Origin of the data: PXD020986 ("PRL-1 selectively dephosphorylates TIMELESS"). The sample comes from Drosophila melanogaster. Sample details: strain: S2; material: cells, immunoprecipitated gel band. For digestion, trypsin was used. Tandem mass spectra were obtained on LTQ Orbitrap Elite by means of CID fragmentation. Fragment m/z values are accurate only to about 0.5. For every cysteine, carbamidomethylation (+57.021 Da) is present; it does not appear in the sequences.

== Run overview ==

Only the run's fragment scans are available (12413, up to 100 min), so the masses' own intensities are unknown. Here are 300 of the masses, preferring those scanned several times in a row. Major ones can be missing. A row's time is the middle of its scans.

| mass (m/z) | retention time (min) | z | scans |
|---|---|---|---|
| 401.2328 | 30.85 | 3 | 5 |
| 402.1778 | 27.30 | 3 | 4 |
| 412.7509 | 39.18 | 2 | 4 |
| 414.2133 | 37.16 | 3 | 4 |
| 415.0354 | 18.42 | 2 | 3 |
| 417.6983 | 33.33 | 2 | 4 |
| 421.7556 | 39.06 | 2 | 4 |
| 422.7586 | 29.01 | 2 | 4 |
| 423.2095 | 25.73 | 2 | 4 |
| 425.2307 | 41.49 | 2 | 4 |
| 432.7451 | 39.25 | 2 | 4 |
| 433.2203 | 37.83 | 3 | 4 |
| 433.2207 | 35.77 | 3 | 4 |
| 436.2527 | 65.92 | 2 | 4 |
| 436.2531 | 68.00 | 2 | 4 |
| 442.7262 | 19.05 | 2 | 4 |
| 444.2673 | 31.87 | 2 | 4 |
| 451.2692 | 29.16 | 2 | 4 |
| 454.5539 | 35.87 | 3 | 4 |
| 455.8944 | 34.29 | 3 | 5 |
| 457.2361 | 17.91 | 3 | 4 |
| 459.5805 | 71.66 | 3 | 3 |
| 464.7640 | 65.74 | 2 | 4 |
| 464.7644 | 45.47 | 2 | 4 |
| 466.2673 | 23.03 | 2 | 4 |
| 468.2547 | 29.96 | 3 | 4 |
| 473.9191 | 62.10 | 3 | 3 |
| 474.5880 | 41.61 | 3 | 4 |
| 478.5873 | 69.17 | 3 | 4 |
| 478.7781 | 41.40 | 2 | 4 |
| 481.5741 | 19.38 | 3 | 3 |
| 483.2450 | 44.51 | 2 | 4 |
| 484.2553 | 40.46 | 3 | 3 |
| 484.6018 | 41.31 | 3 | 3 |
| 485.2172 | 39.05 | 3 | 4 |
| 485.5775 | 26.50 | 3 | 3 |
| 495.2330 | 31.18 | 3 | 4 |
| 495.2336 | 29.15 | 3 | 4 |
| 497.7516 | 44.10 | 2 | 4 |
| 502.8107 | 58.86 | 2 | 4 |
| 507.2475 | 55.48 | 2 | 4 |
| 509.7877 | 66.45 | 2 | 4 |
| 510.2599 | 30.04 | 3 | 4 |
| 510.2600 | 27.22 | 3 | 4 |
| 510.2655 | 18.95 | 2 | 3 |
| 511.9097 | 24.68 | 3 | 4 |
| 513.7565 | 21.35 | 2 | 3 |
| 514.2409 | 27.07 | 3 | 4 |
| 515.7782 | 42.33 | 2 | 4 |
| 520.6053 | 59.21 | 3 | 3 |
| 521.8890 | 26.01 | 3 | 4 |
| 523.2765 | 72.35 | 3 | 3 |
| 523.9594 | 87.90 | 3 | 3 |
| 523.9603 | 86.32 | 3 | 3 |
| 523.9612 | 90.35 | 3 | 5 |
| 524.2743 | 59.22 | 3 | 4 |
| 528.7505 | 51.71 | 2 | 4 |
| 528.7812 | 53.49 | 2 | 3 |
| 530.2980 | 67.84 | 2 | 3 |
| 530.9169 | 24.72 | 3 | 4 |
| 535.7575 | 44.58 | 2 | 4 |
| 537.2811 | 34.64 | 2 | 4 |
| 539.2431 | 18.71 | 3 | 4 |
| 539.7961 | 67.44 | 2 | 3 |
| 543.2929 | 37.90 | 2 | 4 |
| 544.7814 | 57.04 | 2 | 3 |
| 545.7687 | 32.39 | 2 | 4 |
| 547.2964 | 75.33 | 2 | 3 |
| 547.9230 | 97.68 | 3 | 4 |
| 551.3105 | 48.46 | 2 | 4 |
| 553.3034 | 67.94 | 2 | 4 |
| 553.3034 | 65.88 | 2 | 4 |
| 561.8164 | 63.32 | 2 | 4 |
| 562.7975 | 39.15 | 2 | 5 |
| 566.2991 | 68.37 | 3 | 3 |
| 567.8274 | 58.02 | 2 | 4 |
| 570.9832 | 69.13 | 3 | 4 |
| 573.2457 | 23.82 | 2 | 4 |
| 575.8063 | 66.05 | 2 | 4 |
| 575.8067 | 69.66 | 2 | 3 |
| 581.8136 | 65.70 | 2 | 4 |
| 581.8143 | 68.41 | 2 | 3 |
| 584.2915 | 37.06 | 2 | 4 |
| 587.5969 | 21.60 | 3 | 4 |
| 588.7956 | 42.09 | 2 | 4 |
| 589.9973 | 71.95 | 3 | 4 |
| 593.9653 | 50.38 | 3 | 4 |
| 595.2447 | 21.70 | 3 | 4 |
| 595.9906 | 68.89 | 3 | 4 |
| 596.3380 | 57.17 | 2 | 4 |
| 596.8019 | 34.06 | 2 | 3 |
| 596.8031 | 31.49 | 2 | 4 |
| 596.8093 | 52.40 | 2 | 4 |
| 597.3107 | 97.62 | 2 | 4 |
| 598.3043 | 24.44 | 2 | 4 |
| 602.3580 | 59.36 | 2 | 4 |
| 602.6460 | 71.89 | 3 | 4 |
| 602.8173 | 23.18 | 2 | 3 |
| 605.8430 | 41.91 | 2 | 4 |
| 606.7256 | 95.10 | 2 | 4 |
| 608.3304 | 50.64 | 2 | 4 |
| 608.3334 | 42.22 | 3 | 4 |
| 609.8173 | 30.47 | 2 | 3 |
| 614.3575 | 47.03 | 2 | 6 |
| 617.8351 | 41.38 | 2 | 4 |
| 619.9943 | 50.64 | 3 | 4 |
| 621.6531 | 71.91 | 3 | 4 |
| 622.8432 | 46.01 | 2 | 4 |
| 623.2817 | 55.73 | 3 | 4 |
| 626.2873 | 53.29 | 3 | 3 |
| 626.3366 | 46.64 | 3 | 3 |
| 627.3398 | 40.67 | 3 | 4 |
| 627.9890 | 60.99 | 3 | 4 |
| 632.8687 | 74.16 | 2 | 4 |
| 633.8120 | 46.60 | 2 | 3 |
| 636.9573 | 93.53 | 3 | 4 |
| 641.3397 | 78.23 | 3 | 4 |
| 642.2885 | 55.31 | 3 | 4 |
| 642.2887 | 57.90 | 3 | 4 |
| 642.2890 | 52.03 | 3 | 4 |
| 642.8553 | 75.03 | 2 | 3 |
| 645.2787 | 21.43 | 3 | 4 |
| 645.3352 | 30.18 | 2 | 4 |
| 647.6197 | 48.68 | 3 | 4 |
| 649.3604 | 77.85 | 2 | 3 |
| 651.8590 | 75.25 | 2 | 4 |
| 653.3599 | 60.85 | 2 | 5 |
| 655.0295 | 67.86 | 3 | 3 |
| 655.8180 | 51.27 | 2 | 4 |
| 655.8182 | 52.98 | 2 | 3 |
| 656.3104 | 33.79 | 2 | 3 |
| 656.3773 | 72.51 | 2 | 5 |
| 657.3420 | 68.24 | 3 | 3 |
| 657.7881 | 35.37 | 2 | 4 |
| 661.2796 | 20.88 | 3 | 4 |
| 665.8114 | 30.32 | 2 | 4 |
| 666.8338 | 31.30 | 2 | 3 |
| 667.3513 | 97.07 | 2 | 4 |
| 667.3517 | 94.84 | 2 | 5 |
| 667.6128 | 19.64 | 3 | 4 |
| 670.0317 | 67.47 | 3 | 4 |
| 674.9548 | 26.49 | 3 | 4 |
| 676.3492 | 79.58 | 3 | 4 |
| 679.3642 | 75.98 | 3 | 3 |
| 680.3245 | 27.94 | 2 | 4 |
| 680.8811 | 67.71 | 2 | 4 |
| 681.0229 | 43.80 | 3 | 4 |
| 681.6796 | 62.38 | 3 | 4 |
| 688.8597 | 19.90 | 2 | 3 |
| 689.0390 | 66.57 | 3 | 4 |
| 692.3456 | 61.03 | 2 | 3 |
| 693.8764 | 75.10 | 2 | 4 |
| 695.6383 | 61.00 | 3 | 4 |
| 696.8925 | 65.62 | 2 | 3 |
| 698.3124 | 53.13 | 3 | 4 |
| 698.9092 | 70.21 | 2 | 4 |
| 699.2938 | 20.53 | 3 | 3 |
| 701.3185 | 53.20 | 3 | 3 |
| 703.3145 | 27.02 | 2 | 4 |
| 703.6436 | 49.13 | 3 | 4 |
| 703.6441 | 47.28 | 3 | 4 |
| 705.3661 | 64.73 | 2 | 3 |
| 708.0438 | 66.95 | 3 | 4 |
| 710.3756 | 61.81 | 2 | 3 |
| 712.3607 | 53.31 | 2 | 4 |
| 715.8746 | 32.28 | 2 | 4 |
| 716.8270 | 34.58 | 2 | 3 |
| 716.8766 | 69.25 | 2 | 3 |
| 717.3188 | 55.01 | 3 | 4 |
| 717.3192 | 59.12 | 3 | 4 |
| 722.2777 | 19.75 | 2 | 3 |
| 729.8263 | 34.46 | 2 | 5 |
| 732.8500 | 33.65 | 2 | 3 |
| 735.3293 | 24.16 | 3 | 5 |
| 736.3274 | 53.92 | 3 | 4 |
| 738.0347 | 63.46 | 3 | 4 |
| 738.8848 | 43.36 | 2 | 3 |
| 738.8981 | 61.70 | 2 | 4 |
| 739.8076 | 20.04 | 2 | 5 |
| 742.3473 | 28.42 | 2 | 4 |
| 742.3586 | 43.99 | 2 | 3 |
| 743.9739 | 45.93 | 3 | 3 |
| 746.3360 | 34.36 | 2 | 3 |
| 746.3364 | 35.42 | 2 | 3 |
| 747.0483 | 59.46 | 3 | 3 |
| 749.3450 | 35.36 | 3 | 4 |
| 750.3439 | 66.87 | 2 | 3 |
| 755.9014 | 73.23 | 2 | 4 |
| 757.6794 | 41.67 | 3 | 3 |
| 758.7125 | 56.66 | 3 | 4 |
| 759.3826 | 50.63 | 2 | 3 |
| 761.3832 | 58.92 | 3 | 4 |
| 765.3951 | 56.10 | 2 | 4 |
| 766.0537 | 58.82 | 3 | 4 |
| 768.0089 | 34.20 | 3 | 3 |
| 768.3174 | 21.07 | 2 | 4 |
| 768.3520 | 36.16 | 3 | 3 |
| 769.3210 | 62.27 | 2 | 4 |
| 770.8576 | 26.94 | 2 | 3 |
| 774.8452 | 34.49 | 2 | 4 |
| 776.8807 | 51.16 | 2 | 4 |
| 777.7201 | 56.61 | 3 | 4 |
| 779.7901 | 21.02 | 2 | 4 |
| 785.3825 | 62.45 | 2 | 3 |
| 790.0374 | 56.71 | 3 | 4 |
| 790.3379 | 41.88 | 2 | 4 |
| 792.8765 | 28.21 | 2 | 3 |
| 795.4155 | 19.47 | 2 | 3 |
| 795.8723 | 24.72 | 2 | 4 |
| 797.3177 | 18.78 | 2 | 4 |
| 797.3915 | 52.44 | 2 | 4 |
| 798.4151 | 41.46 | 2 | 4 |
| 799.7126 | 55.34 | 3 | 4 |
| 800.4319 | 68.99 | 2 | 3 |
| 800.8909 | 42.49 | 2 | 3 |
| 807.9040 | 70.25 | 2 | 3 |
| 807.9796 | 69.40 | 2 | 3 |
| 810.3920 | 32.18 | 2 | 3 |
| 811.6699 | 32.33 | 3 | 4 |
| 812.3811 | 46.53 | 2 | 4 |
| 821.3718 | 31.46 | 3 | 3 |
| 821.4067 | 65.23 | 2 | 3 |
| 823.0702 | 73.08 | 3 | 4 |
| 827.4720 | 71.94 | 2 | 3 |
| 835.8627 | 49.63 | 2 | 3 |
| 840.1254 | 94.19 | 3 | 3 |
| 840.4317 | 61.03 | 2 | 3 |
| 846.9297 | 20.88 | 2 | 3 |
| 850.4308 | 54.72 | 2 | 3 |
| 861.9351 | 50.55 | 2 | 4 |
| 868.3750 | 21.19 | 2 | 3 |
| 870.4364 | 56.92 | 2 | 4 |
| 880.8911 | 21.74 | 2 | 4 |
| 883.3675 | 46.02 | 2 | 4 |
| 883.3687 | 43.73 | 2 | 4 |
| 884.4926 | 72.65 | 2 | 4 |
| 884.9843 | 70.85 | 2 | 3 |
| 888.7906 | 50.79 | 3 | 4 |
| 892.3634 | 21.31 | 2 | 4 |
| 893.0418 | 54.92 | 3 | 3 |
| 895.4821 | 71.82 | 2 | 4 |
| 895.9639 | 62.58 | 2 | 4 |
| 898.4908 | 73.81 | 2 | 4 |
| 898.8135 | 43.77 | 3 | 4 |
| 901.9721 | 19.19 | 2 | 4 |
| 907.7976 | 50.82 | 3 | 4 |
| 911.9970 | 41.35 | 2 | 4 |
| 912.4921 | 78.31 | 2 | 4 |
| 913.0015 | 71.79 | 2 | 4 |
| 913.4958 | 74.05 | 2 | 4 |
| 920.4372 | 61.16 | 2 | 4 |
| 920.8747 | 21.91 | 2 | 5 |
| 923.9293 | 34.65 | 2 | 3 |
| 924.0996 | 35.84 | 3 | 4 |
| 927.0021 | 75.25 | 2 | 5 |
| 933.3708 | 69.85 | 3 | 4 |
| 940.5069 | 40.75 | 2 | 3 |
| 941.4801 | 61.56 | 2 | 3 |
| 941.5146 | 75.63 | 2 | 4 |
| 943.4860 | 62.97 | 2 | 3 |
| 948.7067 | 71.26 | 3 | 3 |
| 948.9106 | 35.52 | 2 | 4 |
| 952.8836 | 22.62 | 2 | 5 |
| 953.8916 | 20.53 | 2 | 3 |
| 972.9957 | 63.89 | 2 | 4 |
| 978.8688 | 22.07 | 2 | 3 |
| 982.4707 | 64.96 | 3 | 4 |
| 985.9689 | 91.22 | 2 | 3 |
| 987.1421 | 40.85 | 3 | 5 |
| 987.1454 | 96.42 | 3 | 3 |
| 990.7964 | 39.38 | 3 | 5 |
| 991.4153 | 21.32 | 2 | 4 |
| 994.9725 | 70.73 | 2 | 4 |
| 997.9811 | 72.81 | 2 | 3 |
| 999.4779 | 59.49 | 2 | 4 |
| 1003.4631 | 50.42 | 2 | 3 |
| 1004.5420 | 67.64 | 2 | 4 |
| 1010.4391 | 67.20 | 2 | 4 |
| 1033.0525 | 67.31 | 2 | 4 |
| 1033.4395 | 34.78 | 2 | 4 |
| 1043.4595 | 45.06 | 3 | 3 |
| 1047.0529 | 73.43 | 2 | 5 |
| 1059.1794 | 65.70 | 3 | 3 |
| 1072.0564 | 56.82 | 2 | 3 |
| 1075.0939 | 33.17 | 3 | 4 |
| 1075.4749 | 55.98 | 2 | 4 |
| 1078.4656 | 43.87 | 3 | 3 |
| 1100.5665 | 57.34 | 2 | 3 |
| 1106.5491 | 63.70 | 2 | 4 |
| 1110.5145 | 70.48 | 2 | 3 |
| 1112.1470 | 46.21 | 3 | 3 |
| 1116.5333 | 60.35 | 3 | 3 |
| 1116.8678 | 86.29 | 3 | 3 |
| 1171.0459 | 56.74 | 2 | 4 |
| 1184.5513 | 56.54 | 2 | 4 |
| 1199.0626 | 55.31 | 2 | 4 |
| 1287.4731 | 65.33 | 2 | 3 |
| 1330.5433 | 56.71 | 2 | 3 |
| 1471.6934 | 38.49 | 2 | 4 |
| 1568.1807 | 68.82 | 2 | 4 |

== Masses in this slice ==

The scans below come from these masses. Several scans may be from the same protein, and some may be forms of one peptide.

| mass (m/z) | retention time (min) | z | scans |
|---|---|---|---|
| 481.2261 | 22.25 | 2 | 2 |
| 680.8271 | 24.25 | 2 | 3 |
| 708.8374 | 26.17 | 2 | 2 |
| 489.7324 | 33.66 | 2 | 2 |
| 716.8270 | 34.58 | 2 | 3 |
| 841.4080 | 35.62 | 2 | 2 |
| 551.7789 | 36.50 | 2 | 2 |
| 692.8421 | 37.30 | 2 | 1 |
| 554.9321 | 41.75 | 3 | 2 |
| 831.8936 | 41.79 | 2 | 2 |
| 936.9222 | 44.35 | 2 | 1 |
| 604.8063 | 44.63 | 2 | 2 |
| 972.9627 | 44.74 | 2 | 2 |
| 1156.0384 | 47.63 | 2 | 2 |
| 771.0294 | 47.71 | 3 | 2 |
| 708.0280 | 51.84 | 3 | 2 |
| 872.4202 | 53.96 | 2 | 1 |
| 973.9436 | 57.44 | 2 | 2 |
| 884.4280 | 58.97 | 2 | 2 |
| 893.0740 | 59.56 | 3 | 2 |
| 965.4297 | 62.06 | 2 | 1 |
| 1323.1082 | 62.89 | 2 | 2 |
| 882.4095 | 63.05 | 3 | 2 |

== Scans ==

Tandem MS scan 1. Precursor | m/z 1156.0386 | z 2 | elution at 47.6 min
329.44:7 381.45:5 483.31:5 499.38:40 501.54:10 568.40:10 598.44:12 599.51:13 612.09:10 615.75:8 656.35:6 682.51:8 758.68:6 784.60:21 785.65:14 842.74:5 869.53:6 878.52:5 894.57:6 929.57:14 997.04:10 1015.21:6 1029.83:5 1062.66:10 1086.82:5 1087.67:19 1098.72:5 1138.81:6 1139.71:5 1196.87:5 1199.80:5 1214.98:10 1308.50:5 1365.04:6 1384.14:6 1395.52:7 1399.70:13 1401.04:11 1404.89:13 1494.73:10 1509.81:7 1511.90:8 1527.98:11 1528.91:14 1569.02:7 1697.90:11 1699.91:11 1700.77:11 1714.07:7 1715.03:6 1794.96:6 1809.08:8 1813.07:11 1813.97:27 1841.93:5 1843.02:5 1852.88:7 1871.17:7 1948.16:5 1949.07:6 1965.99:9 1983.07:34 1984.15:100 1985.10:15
Top hit: GLIGEQGEQGEQGDEGEVGIPGR, 0.90
Source protein: Viking, isoform A (vkg, Q9VMV5)
Annotated peaks: 499.38 y5, 1983.07 b20, 784.60 y8 or b8, 1399.70 y14, 598.44 b6 or y6, 1527.98 y15 or b15, 1813.07 b18, 1965.99 b20-NH3, 1852.88 b19-NH3, 329.44 y3, 894.57 b9-H2O, 1794.96 b18-H2O, 1098.72 b11, 1196.87 y12-NH3

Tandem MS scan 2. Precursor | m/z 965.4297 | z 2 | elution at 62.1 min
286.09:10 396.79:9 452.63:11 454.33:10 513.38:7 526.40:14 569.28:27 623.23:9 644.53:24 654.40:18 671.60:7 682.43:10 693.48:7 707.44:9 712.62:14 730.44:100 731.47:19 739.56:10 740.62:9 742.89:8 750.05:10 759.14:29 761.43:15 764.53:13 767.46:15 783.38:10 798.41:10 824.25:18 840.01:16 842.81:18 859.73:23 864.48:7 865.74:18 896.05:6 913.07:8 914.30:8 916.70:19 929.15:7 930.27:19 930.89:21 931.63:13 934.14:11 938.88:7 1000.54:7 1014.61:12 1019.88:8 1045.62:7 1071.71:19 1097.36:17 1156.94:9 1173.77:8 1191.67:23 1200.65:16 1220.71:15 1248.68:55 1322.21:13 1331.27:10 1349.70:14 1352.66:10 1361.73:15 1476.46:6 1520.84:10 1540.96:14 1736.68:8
Top hit: (pyro)-QGDIGDIGFQGEPGWDGAK, 0.99
Source protein: Viking, isoform A (vkg, Q9VMV5)
Annotated peaks: 730.44 y7, 1248.68 y12, 569.28 b6, 1191.67 y11, 1071.71 b11, 731.47 y7 13C, 654.40 a7, 824.25 y16++, 1200.65 b12, 1361.73 y13, 767.46 y15++, 1014.61 b10, 454.33 b5, 682.43 b7, 739.56 b8, 1173.77 y11-H2O

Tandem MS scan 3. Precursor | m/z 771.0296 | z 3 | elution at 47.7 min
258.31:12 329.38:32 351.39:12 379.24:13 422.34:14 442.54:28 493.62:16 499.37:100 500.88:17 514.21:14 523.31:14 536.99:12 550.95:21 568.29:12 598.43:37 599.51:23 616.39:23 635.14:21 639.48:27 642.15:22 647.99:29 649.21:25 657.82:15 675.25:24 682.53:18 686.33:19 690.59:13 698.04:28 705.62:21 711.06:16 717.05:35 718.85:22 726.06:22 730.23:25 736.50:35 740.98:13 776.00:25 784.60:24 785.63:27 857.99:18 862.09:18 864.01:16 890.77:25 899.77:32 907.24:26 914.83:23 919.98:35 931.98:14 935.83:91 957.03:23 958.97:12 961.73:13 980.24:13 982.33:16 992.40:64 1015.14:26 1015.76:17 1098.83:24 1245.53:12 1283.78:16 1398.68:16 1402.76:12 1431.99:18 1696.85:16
The same neutral mass as scan 1, at another charge and at about the same time. Shared peaks include that scan's b11, y3 and y5.
Top hit: GLIGEQGEQGEQGDEGEVGIPGR, 0.90
Source protein: Viking, isoform A (vkg, Q9VMV5)
Annotated peaks: 499.37 y5, 935.83 b19++, 992.40 b20++, 598.43 y6 or b6, 329.38 y3, 442.54 y4, 907.24 b18++, 1098.83 b11, 784.60 y8 or b8, 1283.78 b13, 1398.68 b14

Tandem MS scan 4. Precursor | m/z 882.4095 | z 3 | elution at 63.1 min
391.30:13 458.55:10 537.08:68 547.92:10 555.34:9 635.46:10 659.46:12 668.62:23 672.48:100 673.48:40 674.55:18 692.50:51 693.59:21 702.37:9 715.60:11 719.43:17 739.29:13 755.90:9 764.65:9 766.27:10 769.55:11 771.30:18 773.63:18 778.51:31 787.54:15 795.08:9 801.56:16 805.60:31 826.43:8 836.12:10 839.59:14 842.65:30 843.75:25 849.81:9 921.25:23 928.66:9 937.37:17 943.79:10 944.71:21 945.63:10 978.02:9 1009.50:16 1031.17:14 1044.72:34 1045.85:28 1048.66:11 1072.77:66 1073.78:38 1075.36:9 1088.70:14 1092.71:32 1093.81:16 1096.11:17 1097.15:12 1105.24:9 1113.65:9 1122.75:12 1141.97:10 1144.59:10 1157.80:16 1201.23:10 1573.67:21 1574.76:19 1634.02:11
Top hit: GEPGLDGFQGEEGDGGAPGLIGFQGQR, 0.90
Source protein: Viking, isoform A (vkg, Q9VMV5)
Annotated peaks: 537.08 y10++, 1072.77 y10, 692.50 y6, 1073.78 y10 13C, 805.60 y7, 778.51 b17-H2O++, 921.25 b20++, 693.59 y6 13C, 1573.67 b17, 1574.76 b17 13C, 773.63 b8, 937.37 y19++, 787.54 b17++ or y7-H2O, 715.60 y15++, 635.46 y5

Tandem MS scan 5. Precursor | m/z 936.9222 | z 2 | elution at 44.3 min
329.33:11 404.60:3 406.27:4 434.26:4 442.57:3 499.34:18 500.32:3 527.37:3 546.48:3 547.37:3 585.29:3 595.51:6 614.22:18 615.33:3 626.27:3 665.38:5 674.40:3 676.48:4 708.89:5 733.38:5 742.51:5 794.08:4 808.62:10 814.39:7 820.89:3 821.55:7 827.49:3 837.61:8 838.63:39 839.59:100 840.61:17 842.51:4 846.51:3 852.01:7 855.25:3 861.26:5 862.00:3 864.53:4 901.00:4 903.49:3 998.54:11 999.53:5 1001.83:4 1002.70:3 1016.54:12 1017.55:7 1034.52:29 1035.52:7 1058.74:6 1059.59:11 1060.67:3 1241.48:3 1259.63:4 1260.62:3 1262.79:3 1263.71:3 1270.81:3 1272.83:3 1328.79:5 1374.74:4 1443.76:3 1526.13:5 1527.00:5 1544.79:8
Top hit: GLSGDDGPDGYPGAN(deam)GLPGR, 0.98
Source protein: Viking, isoform A (vkg, Q9VMV5)
Annotated peaks: 839.59 y9, 1034.52 b11, 499.34 y5, 840.61 y9 13C, 1016.54 b11-H2O, 1059.59 y11, 329.33 y3, 808.62 y17++, 1544.79 b17, 814.39 b9, 1035.52 b11 13C, 821.55 y9-H2O, 1017.55 b11-H2O 13C, 852.01 y18++, 742.51 y8, 1328.79 y14, 1259.63 b14, 1374.74 b15, 1060.67 y11 13C, 527.37 b6-H2O, 1443.76 y15, 1260.62 b14 13C, 500.32 y5 13C

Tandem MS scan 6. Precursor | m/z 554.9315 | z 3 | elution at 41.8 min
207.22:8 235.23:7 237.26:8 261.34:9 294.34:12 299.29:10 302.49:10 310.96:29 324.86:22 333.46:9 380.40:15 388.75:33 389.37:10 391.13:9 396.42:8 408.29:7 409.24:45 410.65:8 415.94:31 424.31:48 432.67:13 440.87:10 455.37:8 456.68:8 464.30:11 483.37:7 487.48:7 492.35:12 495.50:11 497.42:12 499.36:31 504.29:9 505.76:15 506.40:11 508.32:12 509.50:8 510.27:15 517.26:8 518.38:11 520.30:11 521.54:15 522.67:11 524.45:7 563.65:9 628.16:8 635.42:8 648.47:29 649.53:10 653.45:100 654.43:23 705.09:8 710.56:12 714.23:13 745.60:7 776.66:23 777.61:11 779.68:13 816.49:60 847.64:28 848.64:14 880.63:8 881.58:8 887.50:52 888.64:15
Top hit: VHPSNLQAYDEYAR, 0.99
Source protein: Viking, isoform A (vkg, Q9VMV5)
Annotated peaks: 653.45 y5, 816.49 y6, 887.50 y7, 424.31 b8++, 409.24 y3, 388.75 b7++, 499.36 y8-H2O++, 648.47 b6, 847.64 b8, 654.43 y5 13C, 324.86 b6++, 888.64 y7 13C, 848.64 b8 13C, 714.23 y12++, 508.32 y8++, 518.38 b5-NH3, 649.53 b6 13C, 563.65 b10++, 237.26 b2, 635.42 y5-H2O, 628.16 b11++, 705.09 y12-H2O++

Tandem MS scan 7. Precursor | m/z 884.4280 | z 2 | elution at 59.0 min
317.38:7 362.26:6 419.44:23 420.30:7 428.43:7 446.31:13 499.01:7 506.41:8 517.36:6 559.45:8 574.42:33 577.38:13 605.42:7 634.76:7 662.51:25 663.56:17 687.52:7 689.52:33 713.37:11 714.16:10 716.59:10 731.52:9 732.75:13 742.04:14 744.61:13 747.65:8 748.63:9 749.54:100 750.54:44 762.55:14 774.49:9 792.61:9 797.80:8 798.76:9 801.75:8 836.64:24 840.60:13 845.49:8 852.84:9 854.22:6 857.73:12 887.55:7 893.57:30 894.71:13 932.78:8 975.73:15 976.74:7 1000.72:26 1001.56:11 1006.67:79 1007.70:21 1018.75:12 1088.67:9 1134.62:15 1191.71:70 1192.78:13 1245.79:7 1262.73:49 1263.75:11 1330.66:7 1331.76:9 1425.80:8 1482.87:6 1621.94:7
Top hit: GDIGYAGQLGFDGAEGLK, 0.99
Source protein: Viking, isoform A (vkg, Q9VMV5)
Annotated peaks: 1006.67 y10, 1191.71 y12, 1262.73 y13, 574.42 y6, 689.52 y7, 893.57 y9, 836.64 y8, 1007.70 y10 13C, 1134.62 y11, 742.04 y15++, 762.55 b8, 446.31 y4, 577.38 b6, 1192.78 y12 13C, 894.71 y9 13C, 713.37 y14++, 1263.75 y13 13C, 798.76 y16++, 1425.80 y14, 559.45 b6-H2O, 506.41 b5, 1621.94 b17, 428.43 y4-H2O, 1245.79 y13-NH3, 317.38 y3, 1482.87 y15, 517.36 y5

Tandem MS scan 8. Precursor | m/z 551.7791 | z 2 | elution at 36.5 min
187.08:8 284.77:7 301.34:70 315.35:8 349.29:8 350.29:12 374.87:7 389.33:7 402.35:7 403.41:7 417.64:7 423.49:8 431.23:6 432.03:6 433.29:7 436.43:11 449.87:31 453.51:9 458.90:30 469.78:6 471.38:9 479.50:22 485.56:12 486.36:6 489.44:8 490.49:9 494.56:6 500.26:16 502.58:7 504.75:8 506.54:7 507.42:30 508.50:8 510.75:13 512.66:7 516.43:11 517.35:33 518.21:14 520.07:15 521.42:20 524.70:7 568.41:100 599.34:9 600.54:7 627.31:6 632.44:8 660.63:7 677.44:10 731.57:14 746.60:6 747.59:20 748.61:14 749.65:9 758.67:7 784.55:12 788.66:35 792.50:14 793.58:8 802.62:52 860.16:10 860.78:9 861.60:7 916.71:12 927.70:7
Top hit: GEQGYPGLPGK, 0.99
Source protein: Viking, isoform A (vkg, Q9VMV5)
Annotated peaks: 568.41 y6, 301.34 y3, 802.62 b8, 788.66 y8, 517.35 b5-H2O, 458.90 y9++, 518.21 b5-H2O 13C, 731.57 y7, 784.55 b8-H2O, 916.71 y9, 471.38 y5, 187.08 b2, 315.35 b3, 632.44 b6

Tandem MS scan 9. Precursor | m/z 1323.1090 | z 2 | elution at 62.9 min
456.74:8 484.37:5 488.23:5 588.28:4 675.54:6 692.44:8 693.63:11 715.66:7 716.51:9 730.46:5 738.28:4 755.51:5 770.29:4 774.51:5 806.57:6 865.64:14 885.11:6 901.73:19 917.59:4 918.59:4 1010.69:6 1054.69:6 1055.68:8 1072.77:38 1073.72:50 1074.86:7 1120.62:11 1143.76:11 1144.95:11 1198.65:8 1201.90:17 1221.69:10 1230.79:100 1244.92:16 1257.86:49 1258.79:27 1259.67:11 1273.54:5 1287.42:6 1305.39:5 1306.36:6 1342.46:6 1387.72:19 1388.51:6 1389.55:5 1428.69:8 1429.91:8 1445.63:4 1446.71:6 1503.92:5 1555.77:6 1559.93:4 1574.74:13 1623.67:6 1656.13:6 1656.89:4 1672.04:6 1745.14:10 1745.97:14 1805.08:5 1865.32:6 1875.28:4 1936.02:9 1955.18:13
The same neutral mass as scan 4, in a different charge state and at about the same time. Shared peaks include that scan's y6, y10 and y15++.
Top hit: GEPGLDGFQGEEGDGGAPGLIGFQGQR, 0.90
Source protein: Viking, isoform A (vkg, Q9VMV5)
Annotated peaks: 1257.86 y13, 1072.77 y10, 1258.79 y13 13C, 901.73 y8-NH3 or b9, 1143.76 y11, 1745.14 y18, 1936.02 b21-H2O, 692.44 y6, 1198.65 b12-H2O, 1428.69 b15-NH3, 1055.68 y10-NH3, 715.66 y15++, 1010.69 y20++, 1555.77 b17-H2O, 675.54 y6-NH3, 1054.69 y10-H2O, 755.51 b8-H2O, 1445.63 b15

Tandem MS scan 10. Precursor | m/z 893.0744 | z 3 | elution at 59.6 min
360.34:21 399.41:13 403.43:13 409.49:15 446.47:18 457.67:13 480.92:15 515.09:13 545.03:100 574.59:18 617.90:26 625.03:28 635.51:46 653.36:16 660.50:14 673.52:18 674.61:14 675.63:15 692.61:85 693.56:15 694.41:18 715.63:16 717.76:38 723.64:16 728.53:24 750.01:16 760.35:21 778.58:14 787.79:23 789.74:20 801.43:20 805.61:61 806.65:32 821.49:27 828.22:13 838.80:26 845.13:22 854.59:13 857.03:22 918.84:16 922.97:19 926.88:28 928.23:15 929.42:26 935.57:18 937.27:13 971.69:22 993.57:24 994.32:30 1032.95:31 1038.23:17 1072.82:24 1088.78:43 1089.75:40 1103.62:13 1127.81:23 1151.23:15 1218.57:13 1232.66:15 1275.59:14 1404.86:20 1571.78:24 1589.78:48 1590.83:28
Top hit: GEP(ox)GLDGFQGEEGDGGAP(ox)GLIGFQGQR, 0.35
Source protein: Viking, isoform A (vkg, Q9VMV5), if the peptide is right
Annotated peaks: 545.03 y10++, 692.61 y6, 805.61 y7, 1589.78 b17, 635.51 y5, 1088.78 y10, 806.65 y7 13C, 1590.83 b17 13C, 993.57 b21++, 1571.78 b17-H2O, 360.34 y3, 1038.23 y21-H2O++, 723.64 y15++, 693.56 y6 13C, 928.23 b20-H2O++, 1232.66 b12, 403.43 y7++, 1103.62 b11, 937.27 b20++

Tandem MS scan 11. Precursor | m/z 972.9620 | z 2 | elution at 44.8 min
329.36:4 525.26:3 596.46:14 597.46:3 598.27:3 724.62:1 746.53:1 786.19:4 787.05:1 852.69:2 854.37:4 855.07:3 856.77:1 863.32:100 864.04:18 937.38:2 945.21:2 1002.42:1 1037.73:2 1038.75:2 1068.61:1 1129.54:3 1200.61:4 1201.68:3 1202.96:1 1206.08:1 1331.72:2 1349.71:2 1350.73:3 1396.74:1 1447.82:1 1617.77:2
Top hit: GYPGPTGDYGQQGAPGLPGR, 0.90
Source protein: Viking, isoform A (vkg, Q9VMV5)
Annotated peaks: 863.32 y18++, 596.46 y6, 786.19 y16++, 329.36 y3, 1200.61 y12, 1201.68 y12 13C, 597.46 y6 13C, 852.69 y9, 1349.71 b14, 1331.72 b14-H2O, 724.62 y8

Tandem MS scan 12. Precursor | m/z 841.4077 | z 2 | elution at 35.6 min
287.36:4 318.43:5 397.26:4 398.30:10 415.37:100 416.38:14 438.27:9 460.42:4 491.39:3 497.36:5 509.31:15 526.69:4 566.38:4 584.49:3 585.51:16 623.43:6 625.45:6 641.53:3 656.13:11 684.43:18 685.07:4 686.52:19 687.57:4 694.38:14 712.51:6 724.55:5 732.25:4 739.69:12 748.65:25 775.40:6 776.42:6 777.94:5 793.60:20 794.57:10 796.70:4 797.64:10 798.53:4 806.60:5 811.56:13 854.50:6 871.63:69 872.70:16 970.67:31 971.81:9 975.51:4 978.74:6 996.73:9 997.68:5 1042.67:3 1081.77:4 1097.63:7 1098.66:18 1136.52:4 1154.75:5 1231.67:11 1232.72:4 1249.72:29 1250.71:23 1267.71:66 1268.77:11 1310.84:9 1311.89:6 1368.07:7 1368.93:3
Top hit: GEQGPDGAVGQTGLPGNK, 0.99
Source protein: Viking, isoform A (vkg, Q9VMV5)
Annotated peaks: 415.37 y4, 871.63 y9, 1267.71 b14, 970.67 y10, 1249.72 b14-H2O, 748.65 y16++, 793.60 b9-H2O, 686.52 y7, 1098.66 y12, 684.43 a8 or y15++, 585.51 y6, 872.70 y9 13C, 694.38 b8-H2O, 416.38 y4 13C, 811.56 b9, 739.69 y16-H2O++, 656.13 y14++, 1268.77 b14 13C, 794.57 b9-H2O 13C, 398.30 y4-NH3, 971.81 y10 13C, 1310.84 y14, 1097.63 b12, 623.43 b7-H2O, 854.50 y9-NH3, 712.51 b8, 1311.89 y14 13C, 1154.75 b13, 318.43 y3, 287.36 a3, 397.26 y4-H2O, 1081.77 y12-NH3, 566.38 b6-H2O, 687.57 y7 13C, 584.49 b6

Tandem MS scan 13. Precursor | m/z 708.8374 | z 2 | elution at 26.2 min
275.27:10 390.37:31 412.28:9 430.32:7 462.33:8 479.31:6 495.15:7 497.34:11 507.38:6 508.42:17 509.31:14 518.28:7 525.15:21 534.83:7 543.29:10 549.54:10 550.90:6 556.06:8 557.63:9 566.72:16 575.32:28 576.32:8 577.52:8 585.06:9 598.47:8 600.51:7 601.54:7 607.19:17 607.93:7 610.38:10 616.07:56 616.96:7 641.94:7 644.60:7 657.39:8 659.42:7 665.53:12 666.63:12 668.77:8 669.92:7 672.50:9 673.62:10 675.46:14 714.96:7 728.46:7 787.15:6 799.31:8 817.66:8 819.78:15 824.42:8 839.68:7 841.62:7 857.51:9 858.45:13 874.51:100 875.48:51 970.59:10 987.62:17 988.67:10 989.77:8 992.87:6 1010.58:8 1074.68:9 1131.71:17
Top hit: GEVGSLGQNGQN(deam)GAK, 0.95
Source protein: Viking, isoform A (vkg, Q9VMV5)
Annotated peaks: 874.51 y9, 616.07 y13++, 875.48 y9 13C, 390.37 y4, 575.32 y6, 1131.71 y12, 987.62 y10, 988.67 y10 13C, 543.29 b6, 275.27 y3, 970.59 y10-NH3, 857.51 y9-NH3, 412.28 b5-H2O, 1074.68 y11, 1010.58 b11-NH3, 824.42 b9-H2O, 576.32 y6 13C, 817.66 y8, 430.32 b5, 728.46 b8, 518.28 y5, 600.51 b7

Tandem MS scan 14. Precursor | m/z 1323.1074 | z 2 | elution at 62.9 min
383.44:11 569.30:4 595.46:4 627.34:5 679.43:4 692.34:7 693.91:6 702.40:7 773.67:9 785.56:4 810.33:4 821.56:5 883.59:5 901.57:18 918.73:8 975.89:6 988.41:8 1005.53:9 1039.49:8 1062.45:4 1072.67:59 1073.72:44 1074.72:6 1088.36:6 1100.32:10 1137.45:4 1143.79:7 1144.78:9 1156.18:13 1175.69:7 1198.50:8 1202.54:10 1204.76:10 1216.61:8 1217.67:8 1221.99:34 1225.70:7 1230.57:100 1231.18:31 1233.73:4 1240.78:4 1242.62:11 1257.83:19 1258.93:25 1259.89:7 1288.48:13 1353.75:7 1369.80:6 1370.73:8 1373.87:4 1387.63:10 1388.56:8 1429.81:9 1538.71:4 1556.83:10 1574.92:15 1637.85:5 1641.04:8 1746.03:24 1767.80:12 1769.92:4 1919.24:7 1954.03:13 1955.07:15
The same precursor as scan 9 and at about the same time. Shared peaks include that scan's y6, y10, y11 and y13.
Top hit: GEPGLDGFQGEEGDGGAPGLIGFQGQR, 0.90
Source protein: Viking, isoform A (vkg, Q9VMV5)
Annotated peaks: 1230.57 y25++, 1072.67 y10, 1073.72 y10 13C, 1257.83 y13, 901.57 b9, 1955.07 b21 13C, 1954.03 b21, 1556.83 b17-NH3, 1429.81 y15, 773.67 b8, 1039.49 y21++, 918.73 y8, 1216.61 b12, 1370.73 b14-H2O, 1198.50 b12-H2O, 1143.79 y11, 692.34 y6, 883.59 b9-H2O, 1240.78 y13-NH3, 569.30 b6

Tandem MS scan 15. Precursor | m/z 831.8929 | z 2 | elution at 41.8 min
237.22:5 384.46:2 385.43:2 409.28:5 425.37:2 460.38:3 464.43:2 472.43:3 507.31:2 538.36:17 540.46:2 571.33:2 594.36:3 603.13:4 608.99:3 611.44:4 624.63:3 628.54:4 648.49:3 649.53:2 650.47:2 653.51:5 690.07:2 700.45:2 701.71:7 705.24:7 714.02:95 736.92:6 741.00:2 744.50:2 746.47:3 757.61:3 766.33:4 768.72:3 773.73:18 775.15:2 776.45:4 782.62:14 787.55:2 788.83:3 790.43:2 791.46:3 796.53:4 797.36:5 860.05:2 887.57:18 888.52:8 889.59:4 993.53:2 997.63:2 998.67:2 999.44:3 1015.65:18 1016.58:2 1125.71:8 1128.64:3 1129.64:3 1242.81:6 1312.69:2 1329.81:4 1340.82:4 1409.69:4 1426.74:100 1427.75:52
The same neutral mass as scan 6, at another charge and at about the same time. Shared peaks include that scan's b2, b6, y3, y5, y7 and y12++.
Top hit: VHPSNLQAYDEYAR, 0.99
Source protein: Viking, isoform A (vkg, Q9VMV5)
Annotated peaks: 1426.74 y12, 714.02 y12++, 1427.75 y12 13C, 887.57 y7, 1015.65 y8, 773.73 y13-H2O++, 538.36 y4, 782.62 y13++, 888.52 y7 13C, 1125.71 b10, 1242.81 y10, 237.22 b2, 409.28 y3, 653.51 y5, 1329.81 y11, 776.45 b7, 648.49 b6, 1128.64 y9, 1129.64 y9 13C, 1016.58 y8 13C, 997.63 y8-H2O, 1312.69 y11-NH3, 507.31 a5

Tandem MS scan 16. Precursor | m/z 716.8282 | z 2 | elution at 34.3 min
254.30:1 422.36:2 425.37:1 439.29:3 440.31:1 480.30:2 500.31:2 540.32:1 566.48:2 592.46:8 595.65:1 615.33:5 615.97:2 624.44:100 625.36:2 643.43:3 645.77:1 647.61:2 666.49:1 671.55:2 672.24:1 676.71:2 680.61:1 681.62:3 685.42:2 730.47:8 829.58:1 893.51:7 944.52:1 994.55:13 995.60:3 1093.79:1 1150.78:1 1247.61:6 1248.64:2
Top hit: GQPGVTYSYSM(ox)AR, 0.99
Source protein: Viking, isoform A (vkg, Q9VMV5)
Annotated peaks: 624.44 y11++, 994.55 y8, 730.47 y6, 893.51 y7, 1247.61 y11, 615.33 y11-H2O++, 995.60 y8 13C, 643.43 y5, 439.29 b5, 1248.64 y11 13C, 480.30 y4, 422.36 b5-NH3

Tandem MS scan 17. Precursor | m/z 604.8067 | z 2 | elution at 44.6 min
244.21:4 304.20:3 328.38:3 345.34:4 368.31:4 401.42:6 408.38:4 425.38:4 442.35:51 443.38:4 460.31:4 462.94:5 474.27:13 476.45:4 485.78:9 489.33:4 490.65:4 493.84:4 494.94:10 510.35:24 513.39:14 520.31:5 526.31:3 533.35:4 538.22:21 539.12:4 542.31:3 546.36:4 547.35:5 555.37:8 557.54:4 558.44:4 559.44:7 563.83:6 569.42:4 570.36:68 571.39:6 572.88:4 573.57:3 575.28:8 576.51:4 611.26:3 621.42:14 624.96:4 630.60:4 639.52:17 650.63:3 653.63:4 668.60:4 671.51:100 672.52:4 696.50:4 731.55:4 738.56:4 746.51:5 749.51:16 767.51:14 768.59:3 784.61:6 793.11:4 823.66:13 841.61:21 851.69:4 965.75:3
Top hit: GYM(ox)GLTGAPGLR, 0.99
Source protein: Viking, isoform A (vkg, Q9VMV5)
Annotated peaks: 671.51 y7, 570.36 y6, 442.35 y4, 510.35 a5, 841.61 y9, 538.22 b5, 639.52 b6, 749.51 b8-H2O, 621.42 b6-H2O, 767.51 b8 or y8-NH3, 513.39 y5, 823.66 y9-H2O, 494.94 y10++, 571.39 y6 13C, 784.61 y8, 520.31 b5-H2O, 539.12 b5 13C, 672.52 y7 13C, 368.31 b3, 696.50 b7, 345.34 y3, 443.38 y4 13C

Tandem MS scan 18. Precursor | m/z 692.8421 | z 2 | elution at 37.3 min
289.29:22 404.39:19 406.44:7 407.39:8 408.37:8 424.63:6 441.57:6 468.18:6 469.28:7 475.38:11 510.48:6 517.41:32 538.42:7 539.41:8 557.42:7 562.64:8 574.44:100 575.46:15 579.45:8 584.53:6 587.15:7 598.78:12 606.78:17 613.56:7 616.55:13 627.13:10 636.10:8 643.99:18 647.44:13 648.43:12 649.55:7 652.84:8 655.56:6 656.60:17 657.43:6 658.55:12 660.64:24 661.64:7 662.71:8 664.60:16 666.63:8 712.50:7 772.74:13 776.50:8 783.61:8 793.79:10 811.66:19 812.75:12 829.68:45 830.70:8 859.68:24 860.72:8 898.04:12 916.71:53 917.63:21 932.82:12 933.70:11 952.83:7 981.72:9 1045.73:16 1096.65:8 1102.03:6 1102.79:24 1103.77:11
Top hit: unidentified

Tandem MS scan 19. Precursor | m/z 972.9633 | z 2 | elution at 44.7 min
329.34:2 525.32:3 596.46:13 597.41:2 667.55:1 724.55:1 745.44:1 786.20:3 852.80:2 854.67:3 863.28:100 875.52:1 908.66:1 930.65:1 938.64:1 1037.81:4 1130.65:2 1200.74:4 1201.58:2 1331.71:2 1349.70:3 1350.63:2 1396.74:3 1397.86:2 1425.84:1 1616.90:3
Same precursor as scan 11 and at about the same time. The peaks in common include scan 11's b14, y3, y6, y8, y12, y16++ and y18++.
Top hit: GYPGPTGDYGQQGAPGLPGR, 0.90
Source protein: Viking, isoform A (vkg, Q9VMV5)
Annotated peaks: 863.28 y18++, 596.46 y6, 1200.74 y12, 1037.81 y11, 786.20 y16++, 1616.90 b17, 1349.70 b14, 329.34 y3, 597.41 y6 13C, 1331.71 b14-H2O, 1350.63 b14 13C, 1201.58 y12 13C, 724.55 y8, 745.44 b8, 667.55 y7

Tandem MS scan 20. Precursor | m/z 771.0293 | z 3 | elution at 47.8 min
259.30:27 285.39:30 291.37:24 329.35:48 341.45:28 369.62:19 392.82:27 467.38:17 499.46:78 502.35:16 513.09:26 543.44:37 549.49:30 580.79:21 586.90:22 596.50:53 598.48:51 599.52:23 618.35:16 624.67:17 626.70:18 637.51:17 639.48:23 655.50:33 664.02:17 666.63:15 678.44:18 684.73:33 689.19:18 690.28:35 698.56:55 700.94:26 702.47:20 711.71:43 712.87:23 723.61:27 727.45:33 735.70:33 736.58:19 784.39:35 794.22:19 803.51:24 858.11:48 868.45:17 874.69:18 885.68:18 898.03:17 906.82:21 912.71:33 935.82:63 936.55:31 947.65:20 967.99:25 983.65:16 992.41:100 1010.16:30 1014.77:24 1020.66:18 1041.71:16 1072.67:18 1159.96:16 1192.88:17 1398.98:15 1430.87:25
Same precursor as scan 3 and at about the same time. The peaks in common include scan 3's b19++, b20++, y3 and y5.
Top hit: GLIGEQGEQGEQGDEGEVGIPGR, 0.99
Source protein: Viking, isoform A (vkg, Q9VMV5)
Annotated peaks: 992.41 b20++, 499.46 y5, 935.82 b19++, 598.48 y6 or b6, 329.35 y3, 543.44 y11++, 784.39 y8 or b8, 727.45 y7, 912.71 b9, 655.50 b7, 341.45 b4, 392.82 y8++ or b8++, 1014.77 y20++, 637.51 b7-H2O, 898.03 b18-H2O++

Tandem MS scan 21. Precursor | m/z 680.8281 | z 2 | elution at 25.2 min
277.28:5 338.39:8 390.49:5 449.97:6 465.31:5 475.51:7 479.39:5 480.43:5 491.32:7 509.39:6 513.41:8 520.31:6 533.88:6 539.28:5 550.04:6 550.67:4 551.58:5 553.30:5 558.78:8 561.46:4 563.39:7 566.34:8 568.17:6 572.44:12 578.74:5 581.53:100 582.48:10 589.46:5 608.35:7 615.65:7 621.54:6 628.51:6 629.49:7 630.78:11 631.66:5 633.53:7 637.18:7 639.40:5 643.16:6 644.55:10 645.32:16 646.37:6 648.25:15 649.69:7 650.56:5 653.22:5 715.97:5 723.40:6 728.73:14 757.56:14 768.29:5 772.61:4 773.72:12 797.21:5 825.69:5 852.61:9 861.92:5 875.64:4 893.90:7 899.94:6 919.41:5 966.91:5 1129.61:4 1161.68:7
Top hit: AQPVIECHGHGR, 0.99
Source protein: Viking, isoform A (vkg, Q9VMV5)
Annotated peaks: 581.53 y10++, 645.32 y11++, 572.44 y10-H2O++, 852.61 y7, 491.32 b5-H2O, 563.39 y5, 1161.68 y10, 723.40 y6, 509.39 b5, 1129.61 b10

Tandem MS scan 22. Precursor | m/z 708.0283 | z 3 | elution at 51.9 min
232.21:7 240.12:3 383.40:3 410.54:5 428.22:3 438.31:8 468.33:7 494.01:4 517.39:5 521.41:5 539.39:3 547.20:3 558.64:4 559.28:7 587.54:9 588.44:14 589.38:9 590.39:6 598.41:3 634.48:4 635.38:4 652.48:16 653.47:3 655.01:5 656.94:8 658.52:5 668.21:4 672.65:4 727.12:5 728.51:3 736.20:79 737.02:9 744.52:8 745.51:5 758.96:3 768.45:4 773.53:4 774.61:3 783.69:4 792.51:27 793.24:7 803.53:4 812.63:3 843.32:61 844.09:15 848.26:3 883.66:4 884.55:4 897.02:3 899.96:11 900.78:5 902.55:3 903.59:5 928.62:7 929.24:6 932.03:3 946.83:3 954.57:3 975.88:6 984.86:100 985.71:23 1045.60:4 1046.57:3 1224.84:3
Top hit: GPP(ox)GITLPAEKGDEGVAGLDGR, 0.70
Source protein: Viking, isoform A (vkg, Q9VMV5), if the peptide is right
Annotated peaks: 984.86 y20++, 736.20 y15++, 843.32 y17++, 792.51 y16++ or a9, 652.48 b7, 588.44 y6, 899.96 y18++, 587.54 y12++, 438.31 b5, 744.52 y8, 232.21 y2, 521.41 b6-H2O, 517.39 y5, 745.51 y8 13C, 1045.60 y11, 634.48 b7-H2O, 1046.57 y11 13C, 653.47 b7 13C

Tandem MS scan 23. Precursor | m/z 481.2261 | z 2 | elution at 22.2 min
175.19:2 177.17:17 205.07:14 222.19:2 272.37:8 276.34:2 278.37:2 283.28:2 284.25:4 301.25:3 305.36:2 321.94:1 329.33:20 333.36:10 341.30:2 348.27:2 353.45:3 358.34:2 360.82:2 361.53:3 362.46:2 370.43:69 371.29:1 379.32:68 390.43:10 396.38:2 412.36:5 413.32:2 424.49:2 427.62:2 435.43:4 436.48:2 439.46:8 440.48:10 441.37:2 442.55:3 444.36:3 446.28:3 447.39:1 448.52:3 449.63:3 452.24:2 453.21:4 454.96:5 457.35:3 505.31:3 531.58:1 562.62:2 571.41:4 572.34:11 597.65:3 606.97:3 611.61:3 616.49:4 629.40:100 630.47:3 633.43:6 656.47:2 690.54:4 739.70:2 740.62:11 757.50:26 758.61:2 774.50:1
Top hit: GFQGDQGPR, 0.99
Source protein: Viking, isoform A (vkg, Q9VMV5)
Annotated peaks: 629.40 y6, 370.43 y7-H2O++, 379.32 y7++, 757.50 y7, 329.33 y3, 177.17 a2, 205.07 b2, 572.34 y5, 440.48 y4-NH3, 333.36 b3, 390.43 b4, 439.46 y4-H2O, 272.37 y2, 633.43 b6, 690.54 b7, 616.49 b6-NH3, 505.31 b5, 630.47 y6 13C, 457.35 y4, 441.37 y4-NH3 13C, 758.61 y7 13C

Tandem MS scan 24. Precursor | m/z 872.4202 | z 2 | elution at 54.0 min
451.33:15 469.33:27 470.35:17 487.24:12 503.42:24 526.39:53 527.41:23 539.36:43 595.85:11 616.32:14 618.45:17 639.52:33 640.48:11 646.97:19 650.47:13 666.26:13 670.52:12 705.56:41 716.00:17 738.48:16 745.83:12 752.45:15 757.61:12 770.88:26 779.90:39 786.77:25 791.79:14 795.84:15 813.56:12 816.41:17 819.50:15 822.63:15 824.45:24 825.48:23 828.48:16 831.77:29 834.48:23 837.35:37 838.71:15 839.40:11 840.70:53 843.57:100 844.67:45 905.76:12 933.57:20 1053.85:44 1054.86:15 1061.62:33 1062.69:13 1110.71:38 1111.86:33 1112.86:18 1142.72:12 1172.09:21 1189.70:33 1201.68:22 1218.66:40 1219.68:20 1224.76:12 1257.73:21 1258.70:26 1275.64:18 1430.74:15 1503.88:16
Top hit: GEQGDM(ox)GPIGFIGPPGAK, 0.90
Source protein: Viking, isoform A (vkg, Q9VMV5)
Annotated peaks: 843.57 y9, 526.39 y6, 844.67 y9 13C, 1053.85 y11, 1218.66 b12, 1110.71 y12, 639.52 y7, 1111.86 y12 13C, 469.33 y5, 1258.70 b13-NH3, 1201.68 b12-NH3, 1257.73 y13, 1219.68 b12 13C, 1275.64 b13, 1054.86 y11 13C, 451.33 y5-H2O, 616.32 b6-H2O, 487.24 b5, 640.48 y7 13C

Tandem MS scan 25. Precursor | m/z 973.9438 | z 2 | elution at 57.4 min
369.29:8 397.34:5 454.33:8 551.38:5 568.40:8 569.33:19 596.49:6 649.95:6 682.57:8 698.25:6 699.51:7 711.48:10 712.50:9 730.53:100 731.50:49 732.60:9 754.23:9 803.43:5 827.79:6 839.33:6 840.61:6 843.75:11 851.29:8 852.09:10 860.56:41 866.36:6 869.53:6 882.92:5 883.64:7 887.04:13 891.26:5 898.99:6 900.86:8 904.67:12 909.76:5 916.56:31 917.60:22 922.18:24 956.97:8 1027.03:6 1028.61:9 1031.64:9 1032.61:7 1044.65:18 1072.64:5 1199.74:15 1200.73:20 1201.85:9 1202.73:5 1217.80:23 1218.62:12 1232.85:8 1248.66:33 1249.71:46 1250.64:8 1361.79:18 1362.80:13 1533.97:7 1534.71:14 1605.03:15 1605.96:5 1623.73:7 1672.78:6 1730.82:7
Against scan 2, this peptide measures about 17.03 Da heavier. Recurring here: that scan's y7, y12 and y13. Shifted by that mass: scan 2's b7 to 699.51, b10 to 1031.64, b12 to 1217.80.
Top hit: QGDIGDIGFQGEPGWDGAK, 0.99
Source protein: Viking, isoform A (vkg, Q9VMV5)
Annotated peaks: 730.53 y7, 731.50 y7 13C, 1248.66 y12, 916.56 y9, 1217.80 b12, 917.60 y9 13C, 1200.73 b12-NH3, 569.33 b6-NH3, 1361.79 y13, 1044.65 y10, 1199.74 b12-H2O, 1362.80 y13 13C, 1218.62 b12 13C, 1031.64 b10, 1201.85 b12-NH3 13C, 454.33 b5-NH3, 682.57 b7-NH3, 568.40 b6-H2O, 1032.61 b10 13C, 699.51 b7, 1533.97 y15, 1672.78 b16, 596.49 y11++, 397.34 b4-NH3

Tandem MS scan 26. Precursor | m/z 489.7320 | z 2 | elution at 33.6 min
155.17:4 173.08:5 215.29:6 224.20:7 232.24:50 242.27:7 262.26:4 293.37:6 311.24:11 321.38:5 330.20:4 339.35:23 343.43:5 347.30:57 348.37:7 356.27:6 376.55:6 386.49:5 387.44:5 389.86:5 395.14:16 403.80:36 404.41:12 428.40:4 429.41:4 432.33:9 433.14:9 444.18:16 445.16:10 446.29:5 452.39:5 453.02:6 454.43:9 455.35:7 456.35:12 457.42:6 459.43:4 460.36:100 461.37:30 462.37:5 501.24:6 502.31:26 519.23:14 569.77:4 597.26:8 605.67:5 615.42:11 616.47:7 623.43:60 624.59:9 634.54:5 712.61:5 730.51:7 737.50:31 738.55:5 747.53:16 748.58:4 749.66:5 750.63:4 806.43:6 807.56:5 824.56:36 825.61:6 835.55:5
Top hit: GPSNYLN(deam)GR, 0.99
Source protein: Viking, isoform A (vkg, Q9VMV5)
Annotated peaks: 460.36 y4, 623.43 y5, 347.30 y3, 232.24 y2, 403.80 y7-H2O++, 824.56 y7, 737.50 y6, 502.31 b5-NH3, 747.53 b7, 519.23 b5, 615.42 b6-NH3, 624.59 y5 13C, 242.27 b3, 730.51 b7-NH3, 224.20 b3-H2O, 806.43 y7-H2O, 356.27 b4, 215.29 y2-NH3, 825.61 y7 13C, 501.24 b5-H2O, 738.55 y6 13C, 748.58 b7 13C, 155.17 b2

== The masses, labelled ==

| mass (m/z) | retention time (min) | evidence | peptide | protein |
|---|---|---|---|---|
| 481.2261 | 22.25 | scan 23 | GFQGDQGPR | vkg |
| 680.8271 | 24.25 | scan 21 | AQPVIECHGHGR | vkg |
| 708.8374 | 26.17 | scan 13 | GEVGSLGQNGQN(deam)GAK | vkg |
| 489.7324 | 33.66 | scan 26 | GPSNYLN(deam)GR | vkg |
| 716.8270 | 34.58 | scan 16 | GQPGVTYSYSM(ox)AR | vkg |
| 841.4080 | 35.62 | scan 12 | GEQGPDGAVGQTGLPGNK | vkg |
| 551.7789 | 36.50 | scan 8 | GEQGYPGLPGK | vkg |
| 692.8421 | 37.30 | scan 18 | unassigned | - |
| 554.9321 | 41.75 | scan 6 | VHPSNLQAYDEYAR | vkg |
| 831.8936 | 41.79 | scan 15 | VHPSNLQAYDEYAR | vkg |
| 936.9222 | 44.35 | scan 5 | GLSGDDGPDGYPGAN(deam)GLPGR | vkg |
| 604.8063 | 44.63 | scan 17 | GYM(ox)GLTGAPGLR | vkg |
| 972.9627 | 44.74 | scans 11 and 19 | GYPGPTGDYGQQGAPGLPGR | vkg |
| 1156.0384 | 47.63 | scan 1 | GLIGEQGEQGEQGDEGEVGIPGR | vkg |
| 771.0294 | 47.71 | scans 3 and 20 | GLIGEQGEQGEQGDEGEVGIPGR | vkg |
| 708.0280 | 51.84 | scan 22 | GPP(ox)GITLPAEKGDEGVAGLDGR (uncertain) | vkg, if the peptide is right |
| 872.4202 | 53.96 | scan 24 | GEQGDM(ox)GPIGFIGPPGAK | vkg |
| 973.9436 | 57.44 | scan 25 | QGDIGDIGFQGEPGWDGAK | vkg |
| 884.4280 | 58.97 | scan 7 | GDIGYAGQLGFDGAEGLK | vkg |
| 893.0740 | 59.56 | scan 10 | GEP(ox)GLDGFQGEEGDGGAP(ox)GLIGFQGQR (only a guess) | vkg, if the peptide is right |
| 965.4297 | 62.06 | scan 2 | (pyro)-QGDIGDIGFQGEPGWDGAK | vkg |
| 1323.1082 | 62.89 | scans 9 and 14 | GEPGLDGFQGEEGDGGAPGLIGFQGQR | vkg |
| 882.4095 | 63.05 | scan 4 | GEPGLDGFQGEEGDGGAPGLIGFQGQR | vkg |

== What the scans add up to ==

- Scans 1, 2, 3, 4, 5, 6, 7, 8, 9, 11, 12, 13, 14, 15, 16, 17, 19, 20, 21, 23, 24, 25 and 26: 16 peptides of Viking, isoform A (vkg, Q9VMV5). These scans cover residues 769-788, 850-867, 900-914, 978-997, 1154-1176, 1200-1217, 1221-1247, 1352-1381, 1413-1425, 1430-1456, 1484-1495, 1680-1691, 1895-1903 and 1908-1921 of its 1940 residues. Scans 10 and 22 may belong here too.